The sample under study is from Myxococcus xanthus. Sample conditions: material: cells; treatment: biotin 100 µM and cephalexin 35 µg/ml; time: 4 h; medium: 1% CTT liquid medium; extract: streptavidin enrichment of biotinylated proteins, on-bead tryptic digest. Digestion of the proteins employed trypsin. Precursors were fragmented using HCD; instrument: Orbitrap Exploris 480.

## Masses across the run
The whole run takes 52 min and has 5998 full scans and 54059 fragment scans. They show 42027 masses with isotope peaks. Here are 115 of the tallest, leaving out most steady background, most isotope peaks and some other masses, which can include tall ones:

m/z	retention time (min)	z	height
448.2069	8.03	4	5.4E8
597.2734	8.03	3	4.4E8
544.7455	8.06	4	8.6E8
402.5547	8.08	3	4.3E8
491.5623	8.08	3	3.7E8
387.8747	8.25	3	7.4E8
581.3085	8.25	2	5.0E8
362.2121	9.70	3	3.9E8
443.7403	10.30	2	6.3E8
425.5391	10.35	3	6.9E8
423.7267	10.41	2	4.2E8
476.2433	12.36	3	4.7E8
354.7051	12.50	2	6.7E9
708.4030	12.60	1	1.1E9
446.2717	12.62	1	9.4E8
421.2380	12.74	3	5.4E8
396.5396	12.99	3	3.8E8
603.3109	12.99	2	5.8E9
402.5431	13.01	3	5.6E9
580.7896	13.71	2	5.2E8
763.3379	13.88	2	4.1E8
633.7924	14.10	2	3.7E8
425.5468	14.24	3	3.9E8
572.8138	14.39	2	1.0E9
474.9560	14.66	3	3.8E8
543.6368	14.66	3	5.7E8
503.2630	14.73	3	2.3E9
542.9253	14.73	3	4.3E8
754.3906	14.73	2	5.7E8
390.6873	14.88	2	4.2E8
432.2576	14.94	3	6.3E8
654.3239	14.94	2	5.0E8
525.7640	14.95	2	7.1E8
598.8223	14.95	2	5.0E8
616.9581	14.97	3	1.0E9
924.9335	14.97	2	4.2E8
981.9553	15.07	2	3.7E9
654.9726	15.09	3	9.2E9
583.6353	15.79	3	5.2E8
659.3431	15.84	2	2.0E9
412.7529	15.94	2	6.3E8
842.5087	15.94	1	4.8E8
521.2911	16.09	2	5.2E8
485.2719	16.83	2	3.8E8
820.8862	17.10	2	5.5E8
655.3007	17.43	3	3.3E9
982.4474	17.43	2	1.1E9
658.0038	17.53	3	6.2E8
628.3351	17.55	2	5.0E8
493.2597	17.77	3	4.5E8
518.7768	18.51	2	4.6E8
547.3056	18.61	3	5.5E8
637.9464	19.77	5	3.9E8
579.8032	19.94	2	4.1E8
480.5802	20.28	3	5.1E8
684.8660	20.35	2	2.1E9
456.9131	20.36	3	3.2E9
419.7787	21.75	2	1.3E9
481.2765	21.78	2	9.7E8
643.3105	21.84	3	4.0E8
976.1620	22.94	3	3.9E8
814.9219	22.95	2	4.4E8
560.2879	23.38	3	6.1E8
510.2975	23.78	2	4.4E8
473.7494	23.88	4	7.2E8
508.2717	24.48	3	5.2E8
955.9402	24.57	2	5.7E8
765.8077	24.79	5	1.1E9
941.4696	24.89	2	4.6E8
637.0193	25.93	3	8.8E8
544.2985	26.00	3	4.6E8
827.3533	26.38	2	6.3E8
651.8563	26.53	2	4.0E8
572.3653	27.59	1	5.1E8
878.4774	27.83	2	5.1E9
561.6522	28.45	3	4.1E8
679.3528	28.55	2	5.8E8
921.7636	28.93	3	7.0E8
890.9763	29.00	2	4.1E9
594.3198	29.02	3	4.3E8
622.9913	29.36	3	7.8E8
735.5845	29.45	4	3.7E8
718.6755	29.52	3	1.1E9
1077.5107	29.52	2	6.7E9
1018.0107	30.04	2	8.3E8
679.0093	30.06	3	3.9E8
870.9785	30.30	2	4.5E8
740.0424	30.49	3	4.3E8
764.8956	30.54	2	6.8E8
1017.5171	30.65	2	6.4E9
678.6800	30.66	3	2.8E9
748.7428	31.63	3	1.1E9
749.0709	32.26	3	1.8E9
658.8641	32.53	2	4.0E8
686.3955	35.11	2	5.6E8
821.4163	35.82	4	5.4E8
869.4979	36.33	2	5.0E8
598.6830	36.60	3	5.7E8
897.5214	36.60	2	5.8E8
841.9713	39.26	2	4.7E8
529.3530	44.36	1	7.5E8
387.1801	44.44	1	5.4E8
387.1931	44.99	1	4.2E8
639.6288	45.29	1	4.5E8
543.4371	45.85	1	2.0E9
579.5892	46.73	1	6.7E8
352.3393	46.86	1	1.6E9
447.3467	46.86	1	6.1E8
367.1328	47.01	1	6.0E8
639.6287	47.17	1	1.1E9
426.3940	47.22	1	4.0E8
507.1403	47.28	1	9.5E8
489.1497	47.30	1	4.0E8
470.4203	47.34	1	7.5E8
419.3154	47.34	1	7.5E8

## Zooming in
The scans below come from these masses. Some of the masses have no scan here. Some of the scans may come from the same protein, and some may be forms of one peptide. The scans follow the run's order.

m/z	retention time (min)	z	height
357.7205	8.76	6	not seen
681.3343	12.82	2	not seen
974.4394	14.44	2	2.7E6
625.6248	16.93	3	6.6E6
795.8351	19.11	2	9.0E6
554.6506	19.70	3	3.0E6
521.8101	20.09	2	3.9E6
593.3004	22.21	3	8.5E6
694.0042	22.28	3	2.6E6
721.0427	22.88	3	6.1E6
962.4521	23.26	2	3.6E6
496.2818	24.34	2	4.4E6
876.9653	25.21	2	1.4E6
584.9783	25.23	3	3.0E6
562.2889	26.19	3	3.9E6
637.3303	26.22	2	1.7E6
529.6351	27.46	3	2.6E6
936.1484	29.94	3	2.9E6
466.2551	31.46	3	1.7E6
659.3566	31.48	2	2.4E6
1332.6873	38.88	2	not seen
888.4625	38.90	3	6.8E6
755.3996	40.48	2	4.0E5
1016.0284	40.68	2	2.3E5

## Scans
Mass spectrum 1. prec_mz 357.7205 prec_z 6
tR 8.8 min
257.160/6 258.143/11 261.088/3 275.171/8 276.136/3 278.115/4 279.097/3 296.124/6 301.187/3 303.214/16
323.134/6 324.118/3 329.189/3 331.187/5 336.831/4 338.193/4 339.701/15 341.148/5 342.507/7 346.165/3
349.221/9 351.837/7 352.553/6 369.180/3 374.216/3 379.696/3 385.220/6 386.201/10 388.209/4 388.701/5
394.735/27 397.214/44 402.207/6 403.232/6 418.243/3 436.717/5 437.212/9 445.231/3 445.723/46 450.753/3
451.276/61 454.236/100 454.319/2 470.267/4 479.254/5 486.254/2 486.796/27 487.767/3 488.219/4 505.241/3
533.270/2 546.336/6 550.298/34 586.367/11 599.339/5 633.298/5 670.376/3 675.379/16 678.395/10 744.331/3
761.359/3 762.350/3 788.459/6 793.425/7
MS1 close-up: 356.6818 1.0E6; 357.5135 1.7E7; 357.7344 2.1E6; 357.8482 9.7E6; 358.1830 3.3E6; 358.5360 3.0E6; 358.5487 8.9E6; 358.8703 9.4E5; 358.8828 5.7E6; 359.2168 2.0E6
Annotation: no assignments
Match: none found

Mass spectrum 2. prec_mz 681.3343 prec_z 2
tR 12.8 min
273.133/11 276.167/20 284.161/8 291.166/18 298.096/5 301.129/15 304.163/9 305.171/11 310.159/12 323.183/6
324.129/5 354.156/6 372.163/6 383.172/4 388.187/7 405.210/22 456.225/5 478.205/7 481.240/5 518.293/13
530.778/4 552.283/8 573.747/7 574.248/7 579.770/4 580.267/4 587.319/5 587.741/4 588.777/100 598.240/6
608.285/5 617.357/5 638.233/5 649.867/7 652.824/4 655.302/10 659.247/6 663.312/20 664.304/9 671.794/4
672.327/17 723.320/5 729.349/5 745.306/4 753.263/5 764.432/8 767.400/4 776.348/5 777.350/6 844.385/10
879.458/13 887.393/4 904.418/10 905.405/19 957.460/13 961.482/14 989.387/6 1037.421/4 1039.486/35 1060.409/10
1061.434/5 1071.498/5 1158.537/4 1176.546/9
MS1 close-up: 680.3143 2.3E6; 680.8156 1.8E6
Annotation: 291.166 -> y3 +SGK | 405.210 -> y4 +N | 518.293 -> y5 +I | 617.357 -> y6 +V | 764.432 -> y7 +F | 879.458 -> y8 +D | 1039.486 -> y9 +C[Carbamidomethyl] | 1176.546 -> y10 +H | 588.777 -> y10^2 | 652.824 -> y11^2 +K | 323.183 -> b3 +GKH | 598.240 -> b5 +C[Carbamidomethyl]D | 745.306 -> b6 +F | 844.385 -> b7 +V | 957.460 -> b8 +I | 1071.498 -> b9 +N | 1158.537 -> b10 +S | 579.770 -> b10^2 | 608.285 -> b11^2 +G | 388.187 -> y4-NH3 | 580.267 -> y10-NH3^2 | 305.171 -> b3-H2O | 672.327 -> precursor-H2O^2 | 298.096 -> int HC[Carbamidomethyl]
Match: GKHC[Carbamidomethyl]DFVINSGK - 0.99

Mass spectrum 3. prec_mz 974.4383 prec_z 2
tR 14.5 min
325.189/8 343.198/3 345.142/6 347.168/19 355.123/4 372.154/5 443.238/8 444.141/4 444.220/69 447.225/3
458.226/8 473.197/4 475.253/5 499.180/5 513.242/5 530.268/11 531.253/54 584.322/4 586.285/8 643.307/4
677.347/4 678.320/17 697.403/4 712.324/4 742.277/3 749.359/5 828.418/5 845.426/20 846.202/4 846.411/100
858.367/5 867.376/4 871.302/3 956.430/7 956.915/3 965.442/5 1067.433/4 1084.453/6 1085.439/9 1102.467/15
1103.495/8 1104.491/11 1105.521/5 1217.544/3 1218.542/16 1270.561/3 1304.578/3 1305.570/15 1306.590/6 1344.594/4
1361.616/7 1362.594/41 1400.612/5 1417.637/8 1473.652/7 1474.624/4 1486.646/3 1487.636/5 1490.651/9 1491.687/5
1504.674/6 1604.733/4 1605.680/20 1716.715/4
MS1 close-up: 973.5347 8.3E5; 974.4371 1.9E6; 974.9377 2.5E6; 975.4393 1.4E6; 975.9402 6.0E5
Annotation: 347.168 -> y3 +N[Deamidated]GR | 444.220 -> y4 +P | 531.253 -> y5 +S | 678.320 -> y6 +F | 749.359 -> y7 +A | 846.411 -> y8 +P | 1104.491 -> y10 +EE | 1218.542 -> y11 +N | 1305.570 -> y12 +S | 1362.594 -> y13 +G | 1490.651 -> y14 +Q | 1605.680 -> y15 +D | 867.376 -> y16^2 +Q | 343.198 -> b3 +LTQ | 458.226 -> b4 +D | 586.285 -> b5 +Q | 643.307 -> b6 +G | 1102.467 -> b10 | 1270.561 -> b12 +PA | 1417.637 -> b13 +F | 513.242 -> y5-H2O | 1344.594 -> y13-H2O | 858.367 -> y16-H2O^2 | 325.189 -> b3-H2O | 712.324 -> b7-H2O | 1084.453 -> b10-H2O | 1085.439 -> b10-NH3 | 1400.612 -> b13-NH3 | 1486.646 -> b14-H2O | 1487.636 -> b14-NH3 | 965.442 -> precursor-H2O^2 | 345.142 -> int TQD | 372.154 -> int QDQ | 473.197 -> int TQDQ
Match: LTQDQGSNEEPAFSPN[Deamidated]GR - 0.80 or other - 0.20

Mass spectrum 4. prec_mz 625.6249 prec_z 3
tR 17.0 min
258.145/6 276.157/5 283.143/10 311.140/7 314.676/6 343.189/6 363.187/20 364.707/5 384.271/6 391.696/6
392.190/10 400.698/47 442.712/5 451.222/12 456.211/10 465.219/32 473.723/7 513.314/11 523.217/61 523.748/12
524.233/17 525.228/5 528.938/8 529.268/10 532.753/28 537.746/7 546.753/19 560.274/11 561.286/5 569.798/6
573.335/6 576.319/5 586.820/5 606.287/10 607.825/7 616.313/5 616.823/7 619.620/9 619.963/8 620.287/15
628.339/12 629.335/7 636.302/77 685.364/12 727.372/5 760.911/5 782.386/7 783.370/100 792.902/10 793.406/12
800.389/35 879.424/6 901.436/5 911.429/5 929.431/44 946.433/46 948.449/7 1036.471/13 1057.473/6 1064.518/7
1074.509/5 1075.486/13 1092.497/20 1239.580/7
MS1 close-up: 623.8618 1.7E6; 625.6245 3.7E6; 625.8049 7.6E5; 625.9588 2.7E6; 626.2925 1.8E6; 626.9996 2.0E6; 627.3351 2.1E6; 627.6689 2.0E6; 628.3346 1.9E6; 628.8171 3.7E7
Annotation: 276.157 -> y2 +EK | 363.187 -> y3 +S | 523.217 -> y4 +C[Carbamidomethyl] | 636.302 -> y5 +I | 783.370 -> y6 +F | 392.190 -> y6^2 | 946.433 -> y7 +Y | 473.723 -> y7^2 | 1075.486 -> y8 +E | 384.271 -> b3 +RKV | 513.314 -> b4 +E | 628.339 -> b5 +D | 314.676 -> b5^2 | 685.364 -> b6 +G | 343.189 -> b6^2 | 800.389 -> b7 +D | 400.698 -> b7^2 | 929.431 -> b8 +E | 465.219 -> b8^2 | 1092.497 -> b9 +Y | 546.753 -> b9^2 | 620.287 -> b10^2 +F | 258.145 -> y2-H2O | 1057.473 -> y8-H2O | 782.386 -> b7-H2O | 391.696 -> b7-H2O^2 | 911.429 -> b8-H2O | 456.211 -> b8-H2O^2 | 537.746 -> b9-H2O^2 | 901.436 -> a8 | 619.620 -> precursor-H2O^3 | 283.143 -> int YF-CO | 311.140 -> int YF
Match: RKVEDGDEYFIC[Carbamidomethyl]SEK - 0.99

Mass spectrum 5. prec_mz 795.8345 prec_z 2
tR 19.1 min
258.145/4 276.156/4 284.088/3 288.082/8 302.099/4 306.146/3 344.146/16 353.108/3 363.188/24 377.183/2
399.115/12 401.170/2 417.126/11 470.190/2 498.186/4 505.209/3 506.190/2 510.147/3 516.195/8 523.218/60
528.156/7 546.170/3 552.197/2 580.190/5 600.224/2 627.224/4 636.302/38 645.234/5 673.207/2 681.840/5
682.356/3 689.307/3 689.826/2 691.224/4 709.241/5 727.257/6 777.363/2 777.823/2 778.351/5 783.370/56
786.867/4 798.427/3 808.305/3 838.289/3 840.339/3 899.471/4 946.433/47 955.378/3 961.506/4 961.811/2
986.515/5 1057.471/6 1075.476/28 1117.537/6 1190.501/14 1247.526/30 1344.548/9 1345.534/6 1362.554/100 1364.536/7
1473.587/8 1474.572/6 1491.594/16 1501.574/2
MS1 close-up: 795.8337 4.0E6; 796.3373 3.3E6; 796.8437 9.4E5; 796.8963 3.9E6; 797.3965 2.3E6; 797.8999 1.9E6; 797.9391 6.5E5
Compared with scan 4, this peptide measures about 284.20 Da lighter. Shared peaks include scan 4's y2, y3, y4, y5, y6, y7 and y8. Shifted by that mass: scan 4's b5 to 344.146 (b3 here), b6 to 401.170 (b4 here), b7 to 516.195 (b5 here), b8 to 645.234 (b6 here), b9 to 808.305 (b7 here).
Annotation: 276.156 -> y2 +EK | 363.188 -> y3 +S | 523.218 -> y4 +C[Carbamidomethyl] | 636.302 -> y5 +I | 783.370 -> y6 +F | 946.433 -> y7 +Y | 1075.476 -> y8 +E | 1190.501 -> y9 +D | 1247.526 -> y10 +G | 1362.554 -> y11 +D | 1491.594 -> y12 +E | 344.146 -> b3 +VED | 401.170 -> b4 +G | 516.195 -> b5 +D | 645.234 -> b6 +E | 808.305 -> b7 +Y | 258.145 -> y2-H2O | 505.209 -> y4-H2O | 506.190 -> y4-NH3 | 1057.471 -> y8-H2O | 1344.548 -> y11-H2O | 1345.534 -> y11-NH3 | 1473.587 -> y12-H2O | 1474.572 -> y12-NH3 | 498.186 -> b5-H2O | 627.224 -> b6-H2O | 284.088 -> int EDG-H2O | 288.082 -> int DGD | 302.099 -> int EDG | 417.126 -> int EDGD
Match: VEDGDEYFIC[Carbamidomethyl]SEK - 0.99

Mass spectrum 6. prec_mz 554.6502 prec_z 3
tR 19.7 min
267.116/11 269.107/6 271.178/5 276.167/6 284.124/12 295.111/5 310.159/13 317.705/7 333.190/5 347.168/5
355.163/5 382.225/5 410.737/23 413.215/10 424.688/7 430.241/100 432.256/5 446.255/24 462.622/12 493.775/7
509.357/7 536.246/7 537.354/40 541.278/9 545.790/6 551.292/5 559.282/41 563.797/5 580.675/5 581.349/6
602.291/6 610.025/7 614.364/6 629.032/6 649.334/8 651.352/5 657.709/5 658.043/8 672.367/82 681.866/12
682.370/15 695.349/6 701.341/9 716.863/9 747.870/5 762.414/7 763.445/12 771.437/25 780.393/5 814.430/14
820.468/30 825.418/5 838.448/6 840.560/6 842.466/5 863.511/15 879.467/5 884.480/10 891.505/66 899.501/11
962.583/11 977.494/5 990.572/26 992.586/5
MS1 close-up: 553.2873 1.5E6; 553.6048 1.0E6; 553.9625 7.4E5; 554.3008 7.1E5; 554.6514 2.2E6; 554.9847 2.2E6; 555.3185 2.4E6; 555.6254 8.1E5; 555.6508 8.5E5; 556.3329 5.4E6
Annotation: 276.167 -> y2 +TR | 333.190 -> y3 +G | 430.241 -> y4 +P | 559.282 -> y5 +E | 672.367 -> y6 +L | 771.437 -> y7 +V | 842.466 -> y8 +A | 899.501 -> y9 +G | 537.354 -> b5 | 317.705 -> b6^2 +P | 763.445 -> b7 +E | 382.225 -> b7^2 | 820.468 -> b8 +G | 410.737 -> b8^2 | 891.505 -> b9 +A | 446.255 -> b9^2 | 990.572 -> b10 +V | 413.215 -> y4-NH3 | 541.278 -> y5-H2O | 509.357 -> a5 | 863.511 -> a9 | 962.583 -> a10 | 284.124 -> int PEG | 355.163 -> int APEG
Match: VRPLAPEGAVLEPGTR - 0.99

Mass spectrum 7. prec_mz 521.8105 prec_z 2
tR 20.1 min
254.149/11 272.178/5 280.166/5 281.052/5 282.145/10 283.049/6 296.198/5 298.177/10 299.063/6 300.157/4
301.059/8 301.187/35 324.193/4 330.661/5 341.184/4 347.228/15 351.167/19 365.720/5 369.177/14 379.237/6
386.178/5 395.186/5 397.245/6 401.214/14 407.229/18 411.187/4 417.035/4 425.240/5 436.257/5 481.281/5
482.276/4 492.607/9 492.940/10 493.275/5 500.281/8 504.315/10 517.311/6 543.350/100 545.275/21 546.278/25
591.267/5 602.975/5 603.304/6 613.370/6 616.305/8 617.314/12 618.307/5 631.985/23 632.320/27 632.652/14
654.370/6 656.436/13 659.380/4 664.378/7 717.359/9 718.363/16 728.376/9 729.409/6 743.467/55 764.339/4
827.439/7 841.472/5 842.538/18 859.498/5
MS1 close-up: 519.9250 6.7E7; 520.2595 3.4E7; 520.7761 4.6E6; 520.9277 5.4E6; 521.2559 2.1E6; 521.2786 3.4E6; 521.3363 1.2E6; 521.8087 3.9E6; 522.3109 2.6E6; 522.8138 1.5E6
Annotation: 347.228 -> y3 +TVK | 543.350 -> y5 +PV | 272.178 -> y5^2 | 656.436 -> y6 +I | 743.467 -> y7 +S | 842.538 -> y8 +V | 300.157 -> b3 +EAV | 282.145 -> b3-H2O | 369.177 -> b4-H2O | 280.166 -> int SIP-H2O | 298.177 -> int SIP | 397.245 -> int VSIP
Match: EAVSIPVTVK - 0.99

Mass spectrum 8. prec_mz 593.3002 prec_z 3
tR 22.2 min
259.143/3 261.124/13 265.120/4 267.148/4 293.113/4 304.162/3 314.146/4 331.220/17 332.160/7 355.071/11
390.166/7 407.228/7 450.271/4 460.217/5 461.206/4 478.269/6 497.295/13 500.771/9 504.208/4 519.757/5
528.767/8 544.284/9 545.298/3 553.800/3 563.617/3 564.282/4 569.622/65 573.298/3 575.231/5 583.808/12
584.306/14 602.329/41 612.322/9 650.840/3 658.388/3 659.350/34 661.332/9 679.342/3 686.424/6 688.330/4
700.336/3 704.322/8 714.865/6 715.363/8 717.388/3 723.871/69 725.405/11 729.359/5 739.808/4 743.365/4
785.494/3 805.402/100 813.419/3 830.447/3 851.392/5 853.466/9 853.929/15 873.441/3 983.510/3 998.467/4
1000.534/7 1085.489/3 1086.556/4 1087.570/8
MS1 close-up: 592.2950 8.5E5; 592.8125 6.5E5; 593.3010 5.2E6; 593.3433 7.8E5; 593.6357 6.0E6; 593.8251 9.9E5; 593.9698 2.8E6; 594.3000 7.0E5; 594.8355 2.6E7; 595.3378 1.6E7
Annotation: 331.220 -> y2 +RR | 259.143 -> y4^2 +AD | 830.447 -> y7 +LAE | 553.800 -> y9^2 +YL | 602.329 -> y10^2 +P | 659.350 -> y11^2 +N | 723.871 -> y12^2 +E | 805.402 -> y13^2 +Y | 853.929 -> y14^2 +P | 569.622 -> y14^3 | 332.160 -> b3 +APY | 461.206 -> b4 +E | 700.336 -> y6-NH3 | 813.419 -> y7-NH3 | 650.840 -> y11-NH3^2 | 714.865 -> y12-H2O^2 | 715.363 -> y12-NH3^2 | 314.146 -> b3-H2O | 304.162 -> a3 | 261.124 -> int PY | 265.120 -> int YE-CO | 293.113 -> int YE | 390.166 -> int PYE | 504.208 -> int PYEN
Match: APYENPYLLAEADRR - 0.99

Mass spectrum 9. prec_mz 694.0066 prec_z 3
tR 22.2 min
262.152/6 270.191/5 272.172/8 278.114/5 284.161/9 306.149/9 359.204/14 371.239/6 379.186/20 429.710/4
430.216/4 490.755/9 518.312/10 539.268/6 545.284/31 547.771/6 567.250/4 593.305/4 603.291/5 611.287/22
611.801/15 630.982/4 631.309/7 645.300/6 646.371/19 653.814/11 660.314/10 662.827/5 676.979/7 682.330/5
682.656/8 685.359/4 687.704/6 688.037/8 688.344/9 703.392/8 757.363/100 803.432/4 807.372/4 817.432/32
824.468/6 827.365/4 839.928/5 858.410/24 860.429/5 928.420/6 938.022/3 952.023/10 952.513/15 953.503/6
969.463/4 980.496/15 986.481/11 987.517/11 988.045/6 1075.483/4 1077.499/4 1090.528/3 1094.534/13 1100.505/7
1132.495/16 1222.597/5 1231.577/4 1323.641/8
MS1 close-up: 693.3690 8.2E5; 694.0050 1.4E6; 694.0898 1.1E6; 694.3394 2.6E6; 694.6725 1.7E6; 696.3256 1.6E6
Annotation: 272.172 -> y2 +PR | 359.204 -> y3 +S | 545.284 -> y4 +W | 660.314 -> y5 +D | 757.363 -> y6 +P | 379.186 -> y6^2 | 858.410 -> y7 +T | 429.710 -> y7^2 | 986.481 -> y8 +Q | 1100.505 -> y9 +N | 270.191 -> b2 +RL | 371.239 -> b3 +T | 518.312 -> b4 +F | 646.371 -> b5 +Q | 703.392 -> b6 +G | 817.432 -> b7 +N | 980.496 -> b8 +Y | 490.755 -> b8^2 | 1094.534 -> b9 +N | 547.771 -> b9^2 | 1222.597 -> b10 +Q | 611.801 -> b10^2 | 1323.641 -> b11 +T | 1077.499 -> b9-NH3 | 539.268 -> b9-NH3^2 | 603.291 -> b10-NH3^2 | 653.814 -> b11-NH3^2 | 278.114 -> int NY | 430.216 -> y7^2 13C
Match: RLTFQGNYNQTPDWSPR - 0.99

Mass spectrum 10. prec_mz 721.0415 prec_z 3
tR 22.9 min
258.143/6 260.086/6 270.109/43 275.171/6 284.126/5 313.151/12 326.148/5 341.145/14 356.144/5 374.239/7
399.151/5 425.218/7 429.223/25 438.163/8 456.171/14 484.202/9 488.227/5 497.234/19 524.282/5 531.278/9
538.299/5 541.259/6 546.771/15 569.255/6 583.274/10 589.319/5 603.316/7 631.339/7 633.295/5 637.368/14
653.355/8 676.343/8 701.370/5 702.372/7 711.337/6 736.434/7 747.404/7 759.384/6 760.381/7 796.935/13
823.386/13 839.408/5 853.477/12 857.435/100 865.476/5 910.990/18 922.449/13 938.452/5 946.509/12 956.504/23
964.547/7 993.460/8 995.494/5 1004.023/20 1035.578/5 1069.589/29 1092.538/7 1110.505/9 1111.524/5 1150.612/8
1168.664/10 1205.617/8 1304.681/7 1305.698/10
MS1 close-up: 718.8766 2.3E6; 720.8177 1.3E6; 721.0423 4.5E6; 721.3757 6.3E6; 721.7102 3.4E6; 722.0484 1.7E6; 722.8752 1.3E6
Annotation: 275.171 -> y2 +QK | 374.239 -> y3 +V | 631.339 -> y5 +EQ | 760.381 -> y6 +E | 857.435 -> y7 +P | 429.223 -> y7^2 | 956.504 -> y8 +V | 1069.589 -> y9 +L | 1168.664 -> y10 +V | 1305.698 -> y11 +H | 653.355 -> y11^2 | 747.404 -> y13^2 +ST | 796.935 -> y14^2 +V | 853.477 -> y15^2 +I | 910.990 -> y16^2 +D | 946.509 -> y17^2 +A | 1004.023 -> y18^2 +D | 270.109 -> b3 +GPD | 341.145 -> b4 +A | 456.171 -> b5 +D | 569.255 -> b6 +I | 993.460 -> b10 | 497.234 -> b10^2 | 1092.538 -> b11 +V | 546.771 -> b11^2 | 1205.617 -> b12 +L | 603.316 -> b12^2 | 1304.681 -> b13 +V | 701.370 -> b14^2 +P | 258.143 -> y2-NH3 | 438.163 -> b5-H2O | 488.227 -> b10-H2O^2 | 313.151 -> a4 | 541.259 -> a6 | 284.126 -> int PDA | 326.148 -> int STH | 356.144 -> int PEE | 399.151 -> int PDAD | 484.202 -> int PEEQ | 583.274 -> int PEEQV
Match: GPDADIVSTHVLVPEEQVQK - 0.99

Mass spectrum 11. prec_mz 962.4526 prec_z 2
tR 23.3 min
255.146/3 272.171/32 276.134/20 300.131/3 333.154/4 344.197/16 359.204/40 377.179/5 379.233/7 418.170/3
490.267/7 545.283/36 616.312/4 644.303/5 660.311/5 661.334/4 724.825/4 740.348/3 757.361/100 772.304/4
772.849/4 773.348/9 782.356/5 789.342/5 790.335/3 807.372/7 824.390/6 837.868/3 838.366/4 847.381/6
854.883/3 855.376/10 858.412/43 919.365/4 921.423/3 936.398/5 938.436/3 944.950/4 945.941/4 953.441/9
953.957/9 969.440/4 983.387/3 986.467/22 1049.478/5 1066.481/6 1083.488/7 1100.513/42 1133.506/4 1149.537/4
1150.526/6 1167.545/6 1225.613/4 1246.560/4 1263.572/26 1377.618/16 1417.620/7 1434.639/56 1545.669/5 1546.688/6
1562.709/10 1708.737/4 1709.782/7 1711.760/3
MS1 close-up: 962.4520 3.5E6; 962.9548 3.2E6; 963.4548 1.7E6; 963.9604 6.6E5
Compared with scan 9, this peptide measures about 156.11 Da lighter. Recurring here: that scan's y2, y3, y4, y5, y6, y7, y8 and y9. Moved by the same mass: scan 9's b5 to 490.267 (b4 here), b7 to 661.334 (b6 here), b8 to 824.390 (b7 here), b9 to 938.436 (b8 here), b10 to 1066.481 (b9 here).
Annotation: 272.171 -> y2 +PR | 359.204 -> y3 +S | 545.283 -> y4 +W | 660.311 -> y5 +D | 757.361 -> y6 +P | 858.412 -> y7 +T | 986.467 -> y8 +Q | 1100.513 -> y9 +N | 1263.572 -> y10 +Y | 1377.618 -> y11 +N | 1434.639 -> y12 +G | 1562.709 -> y13 +Q | 1709.782 -> y14 +F | 855.376 -> y14^2 | 490.267 -> b4 | 661.334 -> b6 +GN | 824.390 -> b7 +Y | 938.436 -> b8 +N | 1066.481 -> b9 +Q | 1167.545 -> b10 +T | 255.146 -> y2-NH3 | 969.440 -> y8-NH3 | 1083.488 -> y9-NH3 | 1246.560 -> y10-NH3 | 1417.620 -> y12-NH3 | 1545.669 -> y13-NH3 | 772.849 -> y13-H2O^2 | 773.348 -> y13-NH3^2 | 344.197 -> b3-H2O | 644.303 -> b6-NH3 | 807.372 -> b7-NH3 | 1049.478 -> b9-NH3 | 1149.537 -> b10-H2O | 1150.526 -> b10-NH3 | 953.441 -> precursor-H2O^2 | 276.134 -> int FQ | 300.131 -> int QGN | 333.154 -> int FQG | 377.179 -> int TFQ
Match: LTFQGNYNQTPDWSPR - 0.99

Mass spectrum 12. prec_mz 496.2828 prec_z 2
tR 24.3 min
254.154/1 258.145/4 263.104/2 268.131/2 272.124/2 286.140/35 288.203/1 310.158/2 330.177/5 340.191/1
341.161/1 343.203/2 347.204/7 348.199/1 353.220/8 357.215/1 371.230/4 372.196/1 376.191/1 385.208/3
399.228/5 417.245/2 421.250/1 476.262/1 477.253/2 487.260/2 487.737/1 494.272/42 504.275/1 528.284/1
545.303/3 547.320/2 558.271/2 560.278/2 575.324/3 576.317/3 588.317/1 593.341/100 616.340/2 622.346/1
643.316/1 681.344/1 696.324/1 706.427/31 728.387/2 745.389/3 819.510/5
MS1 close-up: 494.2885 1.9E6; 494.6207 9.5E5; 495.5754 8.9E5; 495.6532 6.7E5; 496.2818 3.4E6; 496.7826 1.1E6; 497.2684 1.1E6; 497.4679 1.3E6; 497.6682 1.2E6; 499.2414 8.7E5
Annotation: 347.204 -> y3 +TAR | 494.272 -> y4 +F | 593.341 -> y5 +V | 706.427 -> y6 +I | 819.510 -> y7 +L | 286.140 -> b3 +GDL | 399.228 -> b4 +I | 330.177 -> y3-NH3 | 476.262 -> y4-H2O | 576.317 -> y5-NH3 | 268.131 -> b3-H2O | 258.145 -> a3 | 371.230 -> a4
Match: GDLIVFTAR - 0.99

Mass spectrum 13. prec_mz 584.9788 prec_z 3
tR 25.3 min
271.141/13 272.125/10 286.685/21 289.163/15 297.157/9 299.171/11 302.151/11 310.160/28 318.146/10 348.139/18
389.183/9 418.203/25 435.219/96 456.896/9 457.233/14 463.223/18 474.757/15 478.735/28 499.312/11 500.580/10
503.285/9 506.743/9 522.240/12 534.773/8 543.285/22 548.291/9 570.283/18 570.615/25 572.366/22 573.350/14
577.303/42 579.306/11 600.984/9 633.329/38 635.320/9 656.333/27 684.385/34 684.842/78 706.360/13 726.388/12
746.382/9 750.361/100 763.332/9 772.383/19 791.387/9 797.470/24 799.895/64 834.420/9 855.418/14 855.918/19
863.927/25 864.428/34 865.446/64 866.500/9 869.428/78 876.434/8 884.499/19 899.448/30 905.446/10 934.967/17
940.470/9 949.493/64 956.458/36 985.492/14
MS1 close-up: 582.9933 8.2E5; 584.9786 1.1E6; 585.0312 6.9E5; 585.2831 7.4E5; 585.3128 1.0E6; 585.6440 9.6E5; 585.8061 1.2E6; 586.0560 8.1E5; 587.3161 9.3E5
Annotation: 289.163 -> y2 +NR | 418.203 -> y3 +E | 772.383 -> y4 +K[Biotin] | 869.428 -> y5 +P | 435.219 -> y5^2 | 956.458 -> y6 +S | 478.735 -> y6^2 | 499.312 -> b4 | 684.385 -> b6 +QG | 797.470 -> b7 +L | 884.499 -> b8 +S | 866.500 -> b8-H2O | 579.306 -> precursor-NH3^3 | 299.171 -> int LQG
Match: KAWLQGLSPK[Biotin]ENR - 0.90

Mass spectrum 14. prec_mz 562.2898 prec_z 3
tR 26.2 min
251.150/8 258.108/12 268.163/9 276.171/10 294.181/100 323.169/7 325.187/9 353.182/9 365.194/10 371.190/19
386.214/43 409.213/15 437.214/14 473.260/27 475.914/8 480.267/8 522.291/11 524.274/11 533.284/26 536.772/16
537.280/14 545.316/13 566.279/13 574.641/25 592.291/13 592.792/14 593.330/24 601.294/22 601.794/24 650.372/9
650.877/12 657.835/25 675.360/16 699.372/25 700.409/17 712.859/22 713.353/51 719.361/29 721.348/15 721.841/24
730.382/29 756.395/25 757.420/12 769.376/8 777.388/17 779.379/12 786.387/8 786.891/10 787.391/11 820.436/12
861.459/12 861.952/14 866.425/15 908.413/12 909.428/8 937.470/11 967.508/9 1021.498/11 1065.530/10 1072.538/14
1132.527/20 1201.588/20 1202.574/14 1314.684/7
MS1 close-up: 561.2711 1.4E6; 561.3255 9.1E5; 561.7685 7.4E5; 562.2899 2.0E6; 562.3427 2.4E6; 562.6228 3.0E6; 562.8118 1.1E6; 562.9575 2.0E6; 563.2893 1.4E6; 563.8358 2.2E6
Annotation: 294.181 -> y2 +FK | 409.213 -> y3 +D | 522.291 -> y4 +L | 593.330 -> y5 +A | 730.382 -> y6 +H | 1072.538 -> y9 +DNL | 536.772 -> y9^2 | 1201.588 -> y10 +E | 601.294 -> y10^2 | 1314.684 -> y11 +L | 657.835 -> y11^2 | 786.387 -> y13^2 +EQ | 371.190 -> b3 +LEQ | 276.171 -> y2-H2O | 713.353 -> y6-NH3 | 592.291 -> y10-H2O^2 | 592.792 -> y10-NH3^2 | 712.859 -> y12-H2O^2 | 777.388 -> y13-H2O^2 | 353.182 -> b3-H2O | 937.470 -> b8-H2O | 251.150 -> int LH | 258.108 -> int EQ | 365.194 -> int NLH | 437.214 -> int HALD | 601.794 -> y10^2 13C | 786.891 -> y13^2 13C | 787.391 -> y13^2 13C2
Match: LEQLEDNLHALDFK - 0.99

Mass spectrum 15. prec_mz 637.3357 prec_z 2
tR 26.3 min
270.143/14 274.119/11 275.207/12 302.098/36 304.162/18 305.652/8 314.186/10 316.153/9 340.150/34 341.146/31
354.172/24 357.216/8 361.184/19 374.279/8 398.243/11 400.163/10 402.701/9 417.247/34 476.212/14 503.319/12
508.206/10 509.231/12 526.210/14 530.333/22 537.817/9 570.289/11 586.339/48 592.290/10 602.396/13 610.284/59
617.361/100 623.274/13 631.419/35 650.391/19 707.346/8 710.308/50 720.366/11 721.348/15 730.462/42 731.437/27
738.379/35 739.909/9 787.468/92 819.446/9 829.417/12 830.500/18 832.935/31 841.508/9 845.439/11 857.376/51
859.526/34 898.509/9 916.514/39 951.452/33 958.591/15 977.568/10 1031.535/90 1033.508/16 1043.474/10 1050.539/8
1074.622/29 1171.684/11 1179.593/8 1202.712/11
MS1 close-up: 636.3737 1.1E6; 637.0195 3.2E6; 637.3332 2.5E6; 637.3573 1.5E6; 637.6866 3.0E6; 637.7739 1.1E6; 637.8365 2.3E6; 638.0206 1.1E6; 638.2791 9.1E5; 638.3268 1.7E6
Annotation: 304.162 -> y2 +ER | 417.247 -> y3 +L | 530.333 -> y4 +I | 617.361 -> y5 +S | 787.468 -> y7 +GL | 916.514 -> y8 +E | 1031.535 -> y9 +D | 357.216 -> y6-NH3^2 | 898.509 -> y8-H2O | 340.150 -> b3-H2O | 526.210 -> b5-H2O | 302.098 -> int DEG
Match: ELDEGLSILER - 0.99
Likely also present: TPAPDQPPFVEVGSIVKK (3+, m/z 637.02): 270.143 -> b3 | 275.207 -> y2 | 374.279 -> y3 | 610.284 -> b6 | 631.419 -> y6 | 859.526 -> y8 | 958.591 -> y9 | 1202.712 -> y11

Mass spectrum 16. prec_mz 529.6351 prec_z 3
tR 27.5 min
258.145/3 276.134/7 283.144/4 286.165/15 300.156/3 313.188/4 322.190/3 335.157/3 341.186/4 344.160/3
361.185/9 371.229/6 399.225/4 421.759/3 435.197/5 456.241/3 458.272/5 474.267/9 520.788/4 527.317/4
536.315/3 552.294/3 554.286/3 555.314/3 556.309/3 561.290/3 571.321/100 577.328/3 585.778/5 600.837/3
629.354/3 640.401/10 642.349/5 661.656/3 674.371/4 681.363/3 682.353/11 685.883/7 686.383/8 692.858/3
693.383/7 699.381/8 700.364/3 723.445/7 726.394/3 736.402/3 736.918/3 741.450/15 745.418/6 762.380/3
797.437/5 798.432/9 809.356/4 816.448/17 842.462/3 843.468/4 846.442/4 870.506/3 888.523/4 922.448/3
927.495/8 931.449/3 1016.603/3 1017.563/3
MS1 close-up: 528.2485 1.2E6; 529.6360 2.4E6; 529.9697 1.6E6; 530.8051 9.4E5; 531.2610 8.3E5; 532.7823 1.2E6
Annotation: 361.185 -> y3 +DAR | 474.267 -> y4 +L | 571.321 -> y5 +P | 286.165 -> y5^2 | 699.381 -> y6 +Q | 846.442 -> y7 +F | 552.294 -> y10^2 +GVT | 640.401 -> b6 | 741.450 -> b7 +T | 371.229 -> b7^2 | 888.523 -> b8 +F | 344.160 -> y3-NH3 | 554.286 -> y5-NH3 | 681.363 -> y6-H2O | 682.353 -> y6-NH3 | 341.186 -> y6-H2O^2 | 723.445 -> b7-H2O | 870.506 -> b8-H2O | 258.145 -> int GVT | 276.134 -> int FQ | 300.156 -> int LEG | 399.225 -> int LEGV
Match: LKLEGVTFQPLDAR - 0.99

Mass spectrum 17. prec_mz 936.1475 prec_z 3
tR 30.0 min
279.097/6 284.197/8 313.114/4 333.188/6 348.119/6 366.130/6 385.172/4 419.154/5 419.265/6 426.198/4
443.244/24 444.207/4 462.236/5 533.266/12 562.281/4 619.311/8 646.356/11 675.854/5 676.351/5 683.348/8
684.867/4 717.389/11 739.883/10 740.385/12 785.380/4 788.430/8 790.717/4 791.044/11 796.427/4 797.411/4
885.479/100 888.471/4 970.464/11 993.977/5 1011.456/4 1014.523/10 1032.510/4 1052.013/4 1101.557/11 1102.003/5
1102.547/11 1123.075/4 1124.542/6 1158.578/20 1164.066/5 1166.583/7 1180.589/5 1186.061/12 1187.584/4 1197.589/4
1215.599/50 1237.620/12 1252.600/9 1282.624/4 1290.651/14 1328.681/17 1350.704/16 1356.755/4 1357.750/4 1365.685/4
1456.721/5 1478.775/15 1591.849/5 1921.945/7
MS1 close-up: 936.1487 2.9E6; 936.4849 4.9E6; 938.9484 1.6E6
Annotation: 333.188 -> y3 +SAR | 462.236 -> y4 +E | 533.266 -> y5 +A | 646.356 -> y6 +L | 717.389 -> y7 +A | 788.430 -> y8 +A | 885.479 -> y9 +P | 443.244 -> y9^2 | 1014.523 -> y10 +E | 1101.557 -> y11 +S | 1158.578 -> y12 +G | 1215.599 -> y13 +G | 1328.681 -> y14 +L | 1456.721 -> y15 +Q | 1123.075 -> y23^2 | 1180.589 -> y24^2 +D | 1290.651 -> y26^2 +GY | 284.197 -> b3 +LLG | 562.281 -> b5 +YD | 970.464 -> b9 | 1166.583 -> b11 +PV | 1237.620 -> b12 +A | 619.311 -> b12^2 | 1350.704 -> b13 +L | 675.854 -> b13^2 | 1478.775 -> b14 +Q | 739.883 -> b14^2 | 1591.849 -> b15 +L | 796.427 -> b15^2 | 1921.945 -> b19 | 1197.589 -> y13-H2O | 279.097 -> int YD | 385.172 -> int SEPA | 676.351 -> b13^2 13C | 740.385 -> b14^2 13C
Match: LLGYDAAEHPVALQLGGSEPAALAESAR - 0.99

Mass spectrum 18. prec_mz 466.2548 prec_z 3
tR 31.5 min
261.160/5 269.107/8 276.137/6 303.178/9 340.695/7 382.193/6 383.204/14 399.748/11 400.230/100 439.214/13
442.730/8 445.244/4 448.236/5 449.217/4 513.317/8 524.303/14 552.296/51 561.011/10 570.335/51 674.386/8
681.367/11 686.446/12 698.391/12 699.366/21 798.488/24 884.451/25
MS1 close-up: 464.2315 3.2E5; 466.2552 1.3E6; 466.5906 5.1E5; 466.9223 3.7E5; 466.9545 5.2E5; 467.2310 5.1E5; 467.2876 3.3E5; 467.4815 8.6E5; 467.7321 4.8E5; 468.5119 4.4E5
Annotation: 303.178 -> y3 +GAR | 400.230 -> y4 +P | 513.317 -> y5 +L | 570.335 -> y6 +G | 698.391 -> y7 +Q | 269.107 -> b2 +HM | 382.193 -> b3 +L | 439.214 -> b4 +G | 552.296 -> b5 +L | 699.366 -> b6 +F | 884.451 -> b8 +QG | 442.730 -> b8^2 | 383.204 -> y4-NH3 | 681.367 -> b6-H2O | 524.303 -> a5 | 261.160 -> int LF | 276.137 -> int FQ
Match: HMLGLFQGLPGAR - 0.95

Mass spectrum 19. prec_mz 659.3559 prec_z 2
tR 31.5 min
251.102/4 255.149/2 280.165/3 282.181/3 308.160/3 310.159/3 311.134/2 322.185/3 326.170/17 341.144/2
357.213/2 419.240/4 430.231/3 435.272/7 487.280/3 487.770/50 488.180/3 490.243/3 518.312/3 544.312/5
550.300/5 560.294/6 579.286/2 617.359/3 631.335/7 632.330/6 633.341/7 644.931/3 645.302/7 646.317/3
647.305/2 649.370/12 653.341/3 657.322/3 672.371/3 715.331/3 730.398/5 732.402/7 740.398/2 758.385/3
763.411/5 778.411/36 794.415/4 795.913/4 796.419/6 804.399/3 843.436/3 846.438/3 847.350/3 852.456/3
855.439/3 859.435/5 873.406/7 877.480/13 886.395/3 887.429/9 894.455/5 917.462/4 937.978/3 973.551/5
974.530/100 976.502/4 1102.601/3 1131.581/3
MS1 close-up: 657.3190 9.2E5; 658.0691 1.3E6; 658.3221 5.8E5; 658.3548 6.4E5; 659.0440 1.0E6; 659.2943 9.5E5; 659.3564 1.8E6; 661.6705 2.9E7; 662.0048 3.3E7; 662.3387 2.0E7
Annotation: 322.185 -> y2 +FR | 435.272 -> y3 +L | 550.300 -> y4 +D | 649.370 -> y5 +V | 778.411 -> y6 +E | 877.480 -> y7 +V | 974.530 -> y8 +P | 487.770 -> y8^2 | 544.312 -> y9^2 +L | 326.170 -> b3-H2O
Match: ETLPVEVDLFR - 0.99

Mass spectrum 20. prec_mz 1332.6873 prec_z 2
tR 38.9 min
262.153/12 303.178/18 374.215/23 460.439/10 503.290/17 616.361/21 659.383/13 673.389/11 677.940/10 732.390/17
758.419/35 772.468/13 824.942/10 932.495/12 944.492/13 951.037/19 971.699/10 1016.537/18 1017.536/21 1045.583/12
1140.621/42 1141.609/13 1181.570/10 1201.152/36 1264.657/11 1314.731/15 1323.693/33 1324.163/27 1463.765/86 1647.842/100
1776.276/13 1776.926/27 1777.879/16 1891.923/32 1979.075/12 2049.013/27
Annotation: 303.178 -> y2 +QR | 374.215 -> y3 +A | 758.419 -> y7 | 944.492 -> y8 +W | 1140.621 -> y10 +PV | 1463.765 -> y13 +PPE | 732.390 -> y13^2 | 1647.842 -> y15 +PS | 1776.926 -> y16 +E | 1891.923 -> y17 +D | 503.290 -> b4 | 616.361 -> b5 +L | 673.389 -> b6 +G | 772.468 -> b7 +V | 1016.537 -> b9 +DE | 1323.693 -> precursor-NH3^2 | 1017.536 -> b9 13C
Match: LFLELGVDEPSPPEPVWAAEIAQR with an M+1 precursor - 0.99

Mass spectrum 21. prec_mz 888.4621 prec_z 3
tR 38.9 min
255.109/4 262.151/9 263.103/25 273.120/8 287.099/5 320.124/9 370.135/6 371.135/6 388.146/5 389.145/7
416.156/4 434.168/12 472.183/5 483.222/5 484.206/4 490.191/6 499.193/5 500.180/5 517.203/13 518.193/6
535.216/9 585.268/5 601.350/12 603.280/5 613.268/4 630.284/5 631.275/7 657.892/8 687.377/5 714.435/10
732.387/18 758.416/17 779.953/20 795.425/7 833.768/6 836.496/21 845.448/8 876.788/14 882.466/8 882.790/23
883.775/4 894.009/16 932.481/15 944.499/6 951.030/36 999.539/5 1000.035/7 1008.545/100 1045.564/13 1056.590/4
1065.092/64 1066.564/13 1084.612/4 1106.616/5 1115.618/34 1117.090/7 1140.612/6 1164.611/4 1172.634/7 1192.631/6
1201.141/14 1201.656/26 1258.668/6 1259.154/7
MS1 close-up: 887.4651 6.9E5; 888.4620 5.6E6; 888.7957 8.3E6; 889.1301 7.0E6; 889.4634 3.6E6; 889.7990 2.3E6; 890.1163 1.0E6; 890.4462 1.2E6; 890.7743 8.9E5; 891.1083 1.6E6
Annotation: 687.377 -> y6 | 758.416 -> y7 +A | 944.499 -> y8 +W | 1140.612 -> y10 +PV | 732.387 -> y13^2 +PPE | 882.466 -> precursor-H2O^3 | 882.790 -> precursor-NH3^3
Match: LFLELGVDEPSPPEPVWAAEIAQR - 0.60 or other - 0.40

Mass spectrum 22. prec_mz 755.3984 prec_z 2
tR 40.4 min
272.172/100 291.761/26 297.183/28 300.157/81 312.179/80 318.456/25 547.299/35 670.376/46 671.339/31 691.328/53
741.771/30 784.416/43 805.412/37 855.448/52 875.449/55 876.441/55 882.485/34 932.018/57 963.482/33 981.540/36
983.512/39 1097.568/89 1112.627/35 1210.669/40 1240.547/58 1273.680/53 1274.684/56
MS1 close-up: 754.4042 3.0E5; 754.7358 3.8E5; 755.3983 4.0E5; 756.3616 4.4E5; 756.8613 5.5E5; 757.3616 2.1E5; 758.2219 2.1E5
Annotation: 671.339 -> y5 | 784.416 -> y6 +L | 855.448 -> y7 +A | 983.512 -> y8 +Q | 1097.568 -> y9 +N | 300.157 -> b3 +DAL
Match: DALINQALFMFAR - 0.99

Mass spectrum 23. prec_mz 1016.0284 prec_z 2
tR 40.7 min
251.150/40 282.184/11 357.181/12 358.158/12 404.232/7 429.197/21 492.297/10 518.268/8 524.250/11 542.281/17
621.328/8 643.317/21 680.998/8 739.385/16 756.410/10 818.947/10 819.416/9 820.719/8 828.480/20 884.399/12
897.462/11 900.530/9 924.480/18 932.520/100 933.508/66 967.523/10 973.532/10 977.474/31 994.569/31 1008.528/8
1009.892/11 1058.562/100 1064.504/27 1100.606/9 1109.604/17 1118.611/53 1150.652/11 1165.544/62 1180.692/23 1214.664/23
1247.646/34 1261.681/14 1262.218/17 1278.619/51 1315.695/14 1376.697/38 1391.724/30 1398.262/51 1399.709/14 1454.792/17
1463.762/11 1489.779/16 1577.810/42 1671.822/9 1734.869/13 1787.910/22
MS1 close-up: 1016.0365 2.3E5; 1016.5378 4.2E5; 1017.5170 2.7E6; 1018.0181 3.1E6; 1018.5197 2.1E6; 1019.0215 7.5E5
Annotation: 492.297 -> y4 | 621.328 -> y5 +E | 932.520 -> y8 +PTL | 1118.611 -> y9 +W | 1247.646 -> y10 +E | 1376.697 -> y11 +E | 1489.779 -> y12 +L | 542.281 -> b5 | 1100.606 -> y9-H2O | 429.197 -> int AIDE
Match: IAIDELEEWPTLEGFIR - 0.90

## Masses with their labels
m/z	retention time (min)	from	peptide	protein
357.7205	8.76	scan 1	unassigned	-
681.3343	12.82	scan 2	GKHC[Carbamidomethyl]DFVINSGK	FHA domain-containing protein (A0A7Y4IN86)
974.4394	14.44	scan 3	LTQDQGSNEEPAFSPN[Deamidated]GR (uncertain)	tolB, if the peptide is right
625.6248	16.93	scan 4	RKVEDGDEYFIC[Carbamidomethyl]SEK	FHA domain-containing protein (A0A7Y4IN86)
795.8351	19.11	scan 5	VEDGDEYFIC[Carbamidomethyl]SEK	FHA domain-containing protein (A0A7Y4IN86)
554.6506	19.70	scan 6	VRPLAPEGAVLEPGTR	Myxococcus xanthus double-CXXCG motif paralogous family (A0A7Y4ICT5)
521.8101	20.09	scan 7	EAVSIPVTVK	tRNA-dihydrouridine(20/20a) synthase (A0AAE6FYA5)
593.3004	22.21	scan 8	APYENPYLLAEADRR	tRNA-dihydrouridine(20/20a) synthase (A0AAE6FYA5)
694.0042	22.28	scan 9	RLTFQGNYNQTPDWSPR	tolB
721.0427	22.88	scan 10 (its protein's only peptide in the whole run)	GPDADIVSTHVLVPEEQVQK	Predicted DNA-binding protein ribbon-helix-helix domain-containing protein (A0AAE6KTI2) (rests on one peptide)
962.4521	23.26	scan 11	LTFQGNYNQTPDWSPR	tolB
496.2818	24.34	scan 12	GDLIVFTAR	tolB
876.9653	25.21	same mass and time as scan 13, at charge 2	KAWLQGLSPK[Biotin]ENR	tRNA-dihydrouridine(20/20a) synthase (A0AAE6FYA5)
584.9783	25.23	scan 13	KAWLQGLSPK[Biotin]ENR	tRNA-dihydrouridine(20/20a) synthase (A0AAE6FYA5)
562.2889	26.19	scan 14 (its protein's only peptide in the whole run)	LEQLEDNLHALDFK	Oxidoreductase, aldo/keto reductase family (Q1DAG3) (rests on one peptide)
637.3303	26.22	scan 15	ELDEGLSILER	argD
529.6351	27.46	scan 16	LKLEGVTFQPLDAR	Myxococcus xanthus double-CXXCG motif paralogous family (A0A7Y4ICT5)
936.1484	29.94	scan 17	LLGYDAAEHPVALQLGGSEPAALAESAR	tRNA-dihydrouridine(20/20a) synthase (A0AAE6FYA5)
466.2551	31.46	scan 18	HMLGLFQGLPGAR	tRNA-dihydrouridine(20/20a) synthase (A0AAE6FYA5)
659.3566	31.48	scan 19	ETLPVEVDLFR	Myxococcus xanthus double-CXXCG motif paralogous family (A0A7Y4ICT5)
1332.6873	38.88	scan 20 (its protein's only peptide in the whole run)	LFLELGVDEPSPPEPVWAAEIAQR with an M+1 precursor	Acetyltransferase, GNAT family (Q1DDD4) (rests on one peptide)
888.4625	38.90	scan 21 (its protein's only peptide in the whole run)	LFLELGVDEPSPPEPVWAAEIAQR (uncertain)	Acetyltransferase, GNAT family (Q1DDD4), if the peptide is right (rests on one peptide)
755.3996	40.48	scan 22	DALINQALFMFAR	FHA domain-containing protein (A0A7Y4IN86)
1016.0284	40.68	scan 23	IAIDELEEWPTLEGFIR	tRNA-dihydrouridine(20/20a) synthase (A0AAE6FYA5)

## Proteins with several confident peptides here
- Scans 2, 4, 5 and 22: 4 peptides of FHA domain-containing protein (HNV28_29340, A0A7Y4IN86). These scans cover residues 34-46, 219-230 and 266-280 of its 286 residues.
- Scans 6, 16 and 19: 3 peptides of Myxococcus xanthus double-CXXCG motif paralogous family (HNV28_00540, A0A7Y4ICT5). These scans cover residues 81-96, 197-207 and 228-241 of its 241 residues.
- Scans 7, 8, 13, 17, 18 and 23: 6 peptides of tRNA-dihydrouridine(20/20a) synthase (BHS09_10840, A0AAE6FYA5). These scans cover residues 53-80, 126-135, 138-154, 170-182, 231-245 and 283-295 of its 332 residues.
- Scans 9, 11 and 12: 3 peptides of Tol-Pal system protein TolB (tolB, Q84FF7). These scans cover residues 322-347 of its 431 residues. Scan 3 may belong here too.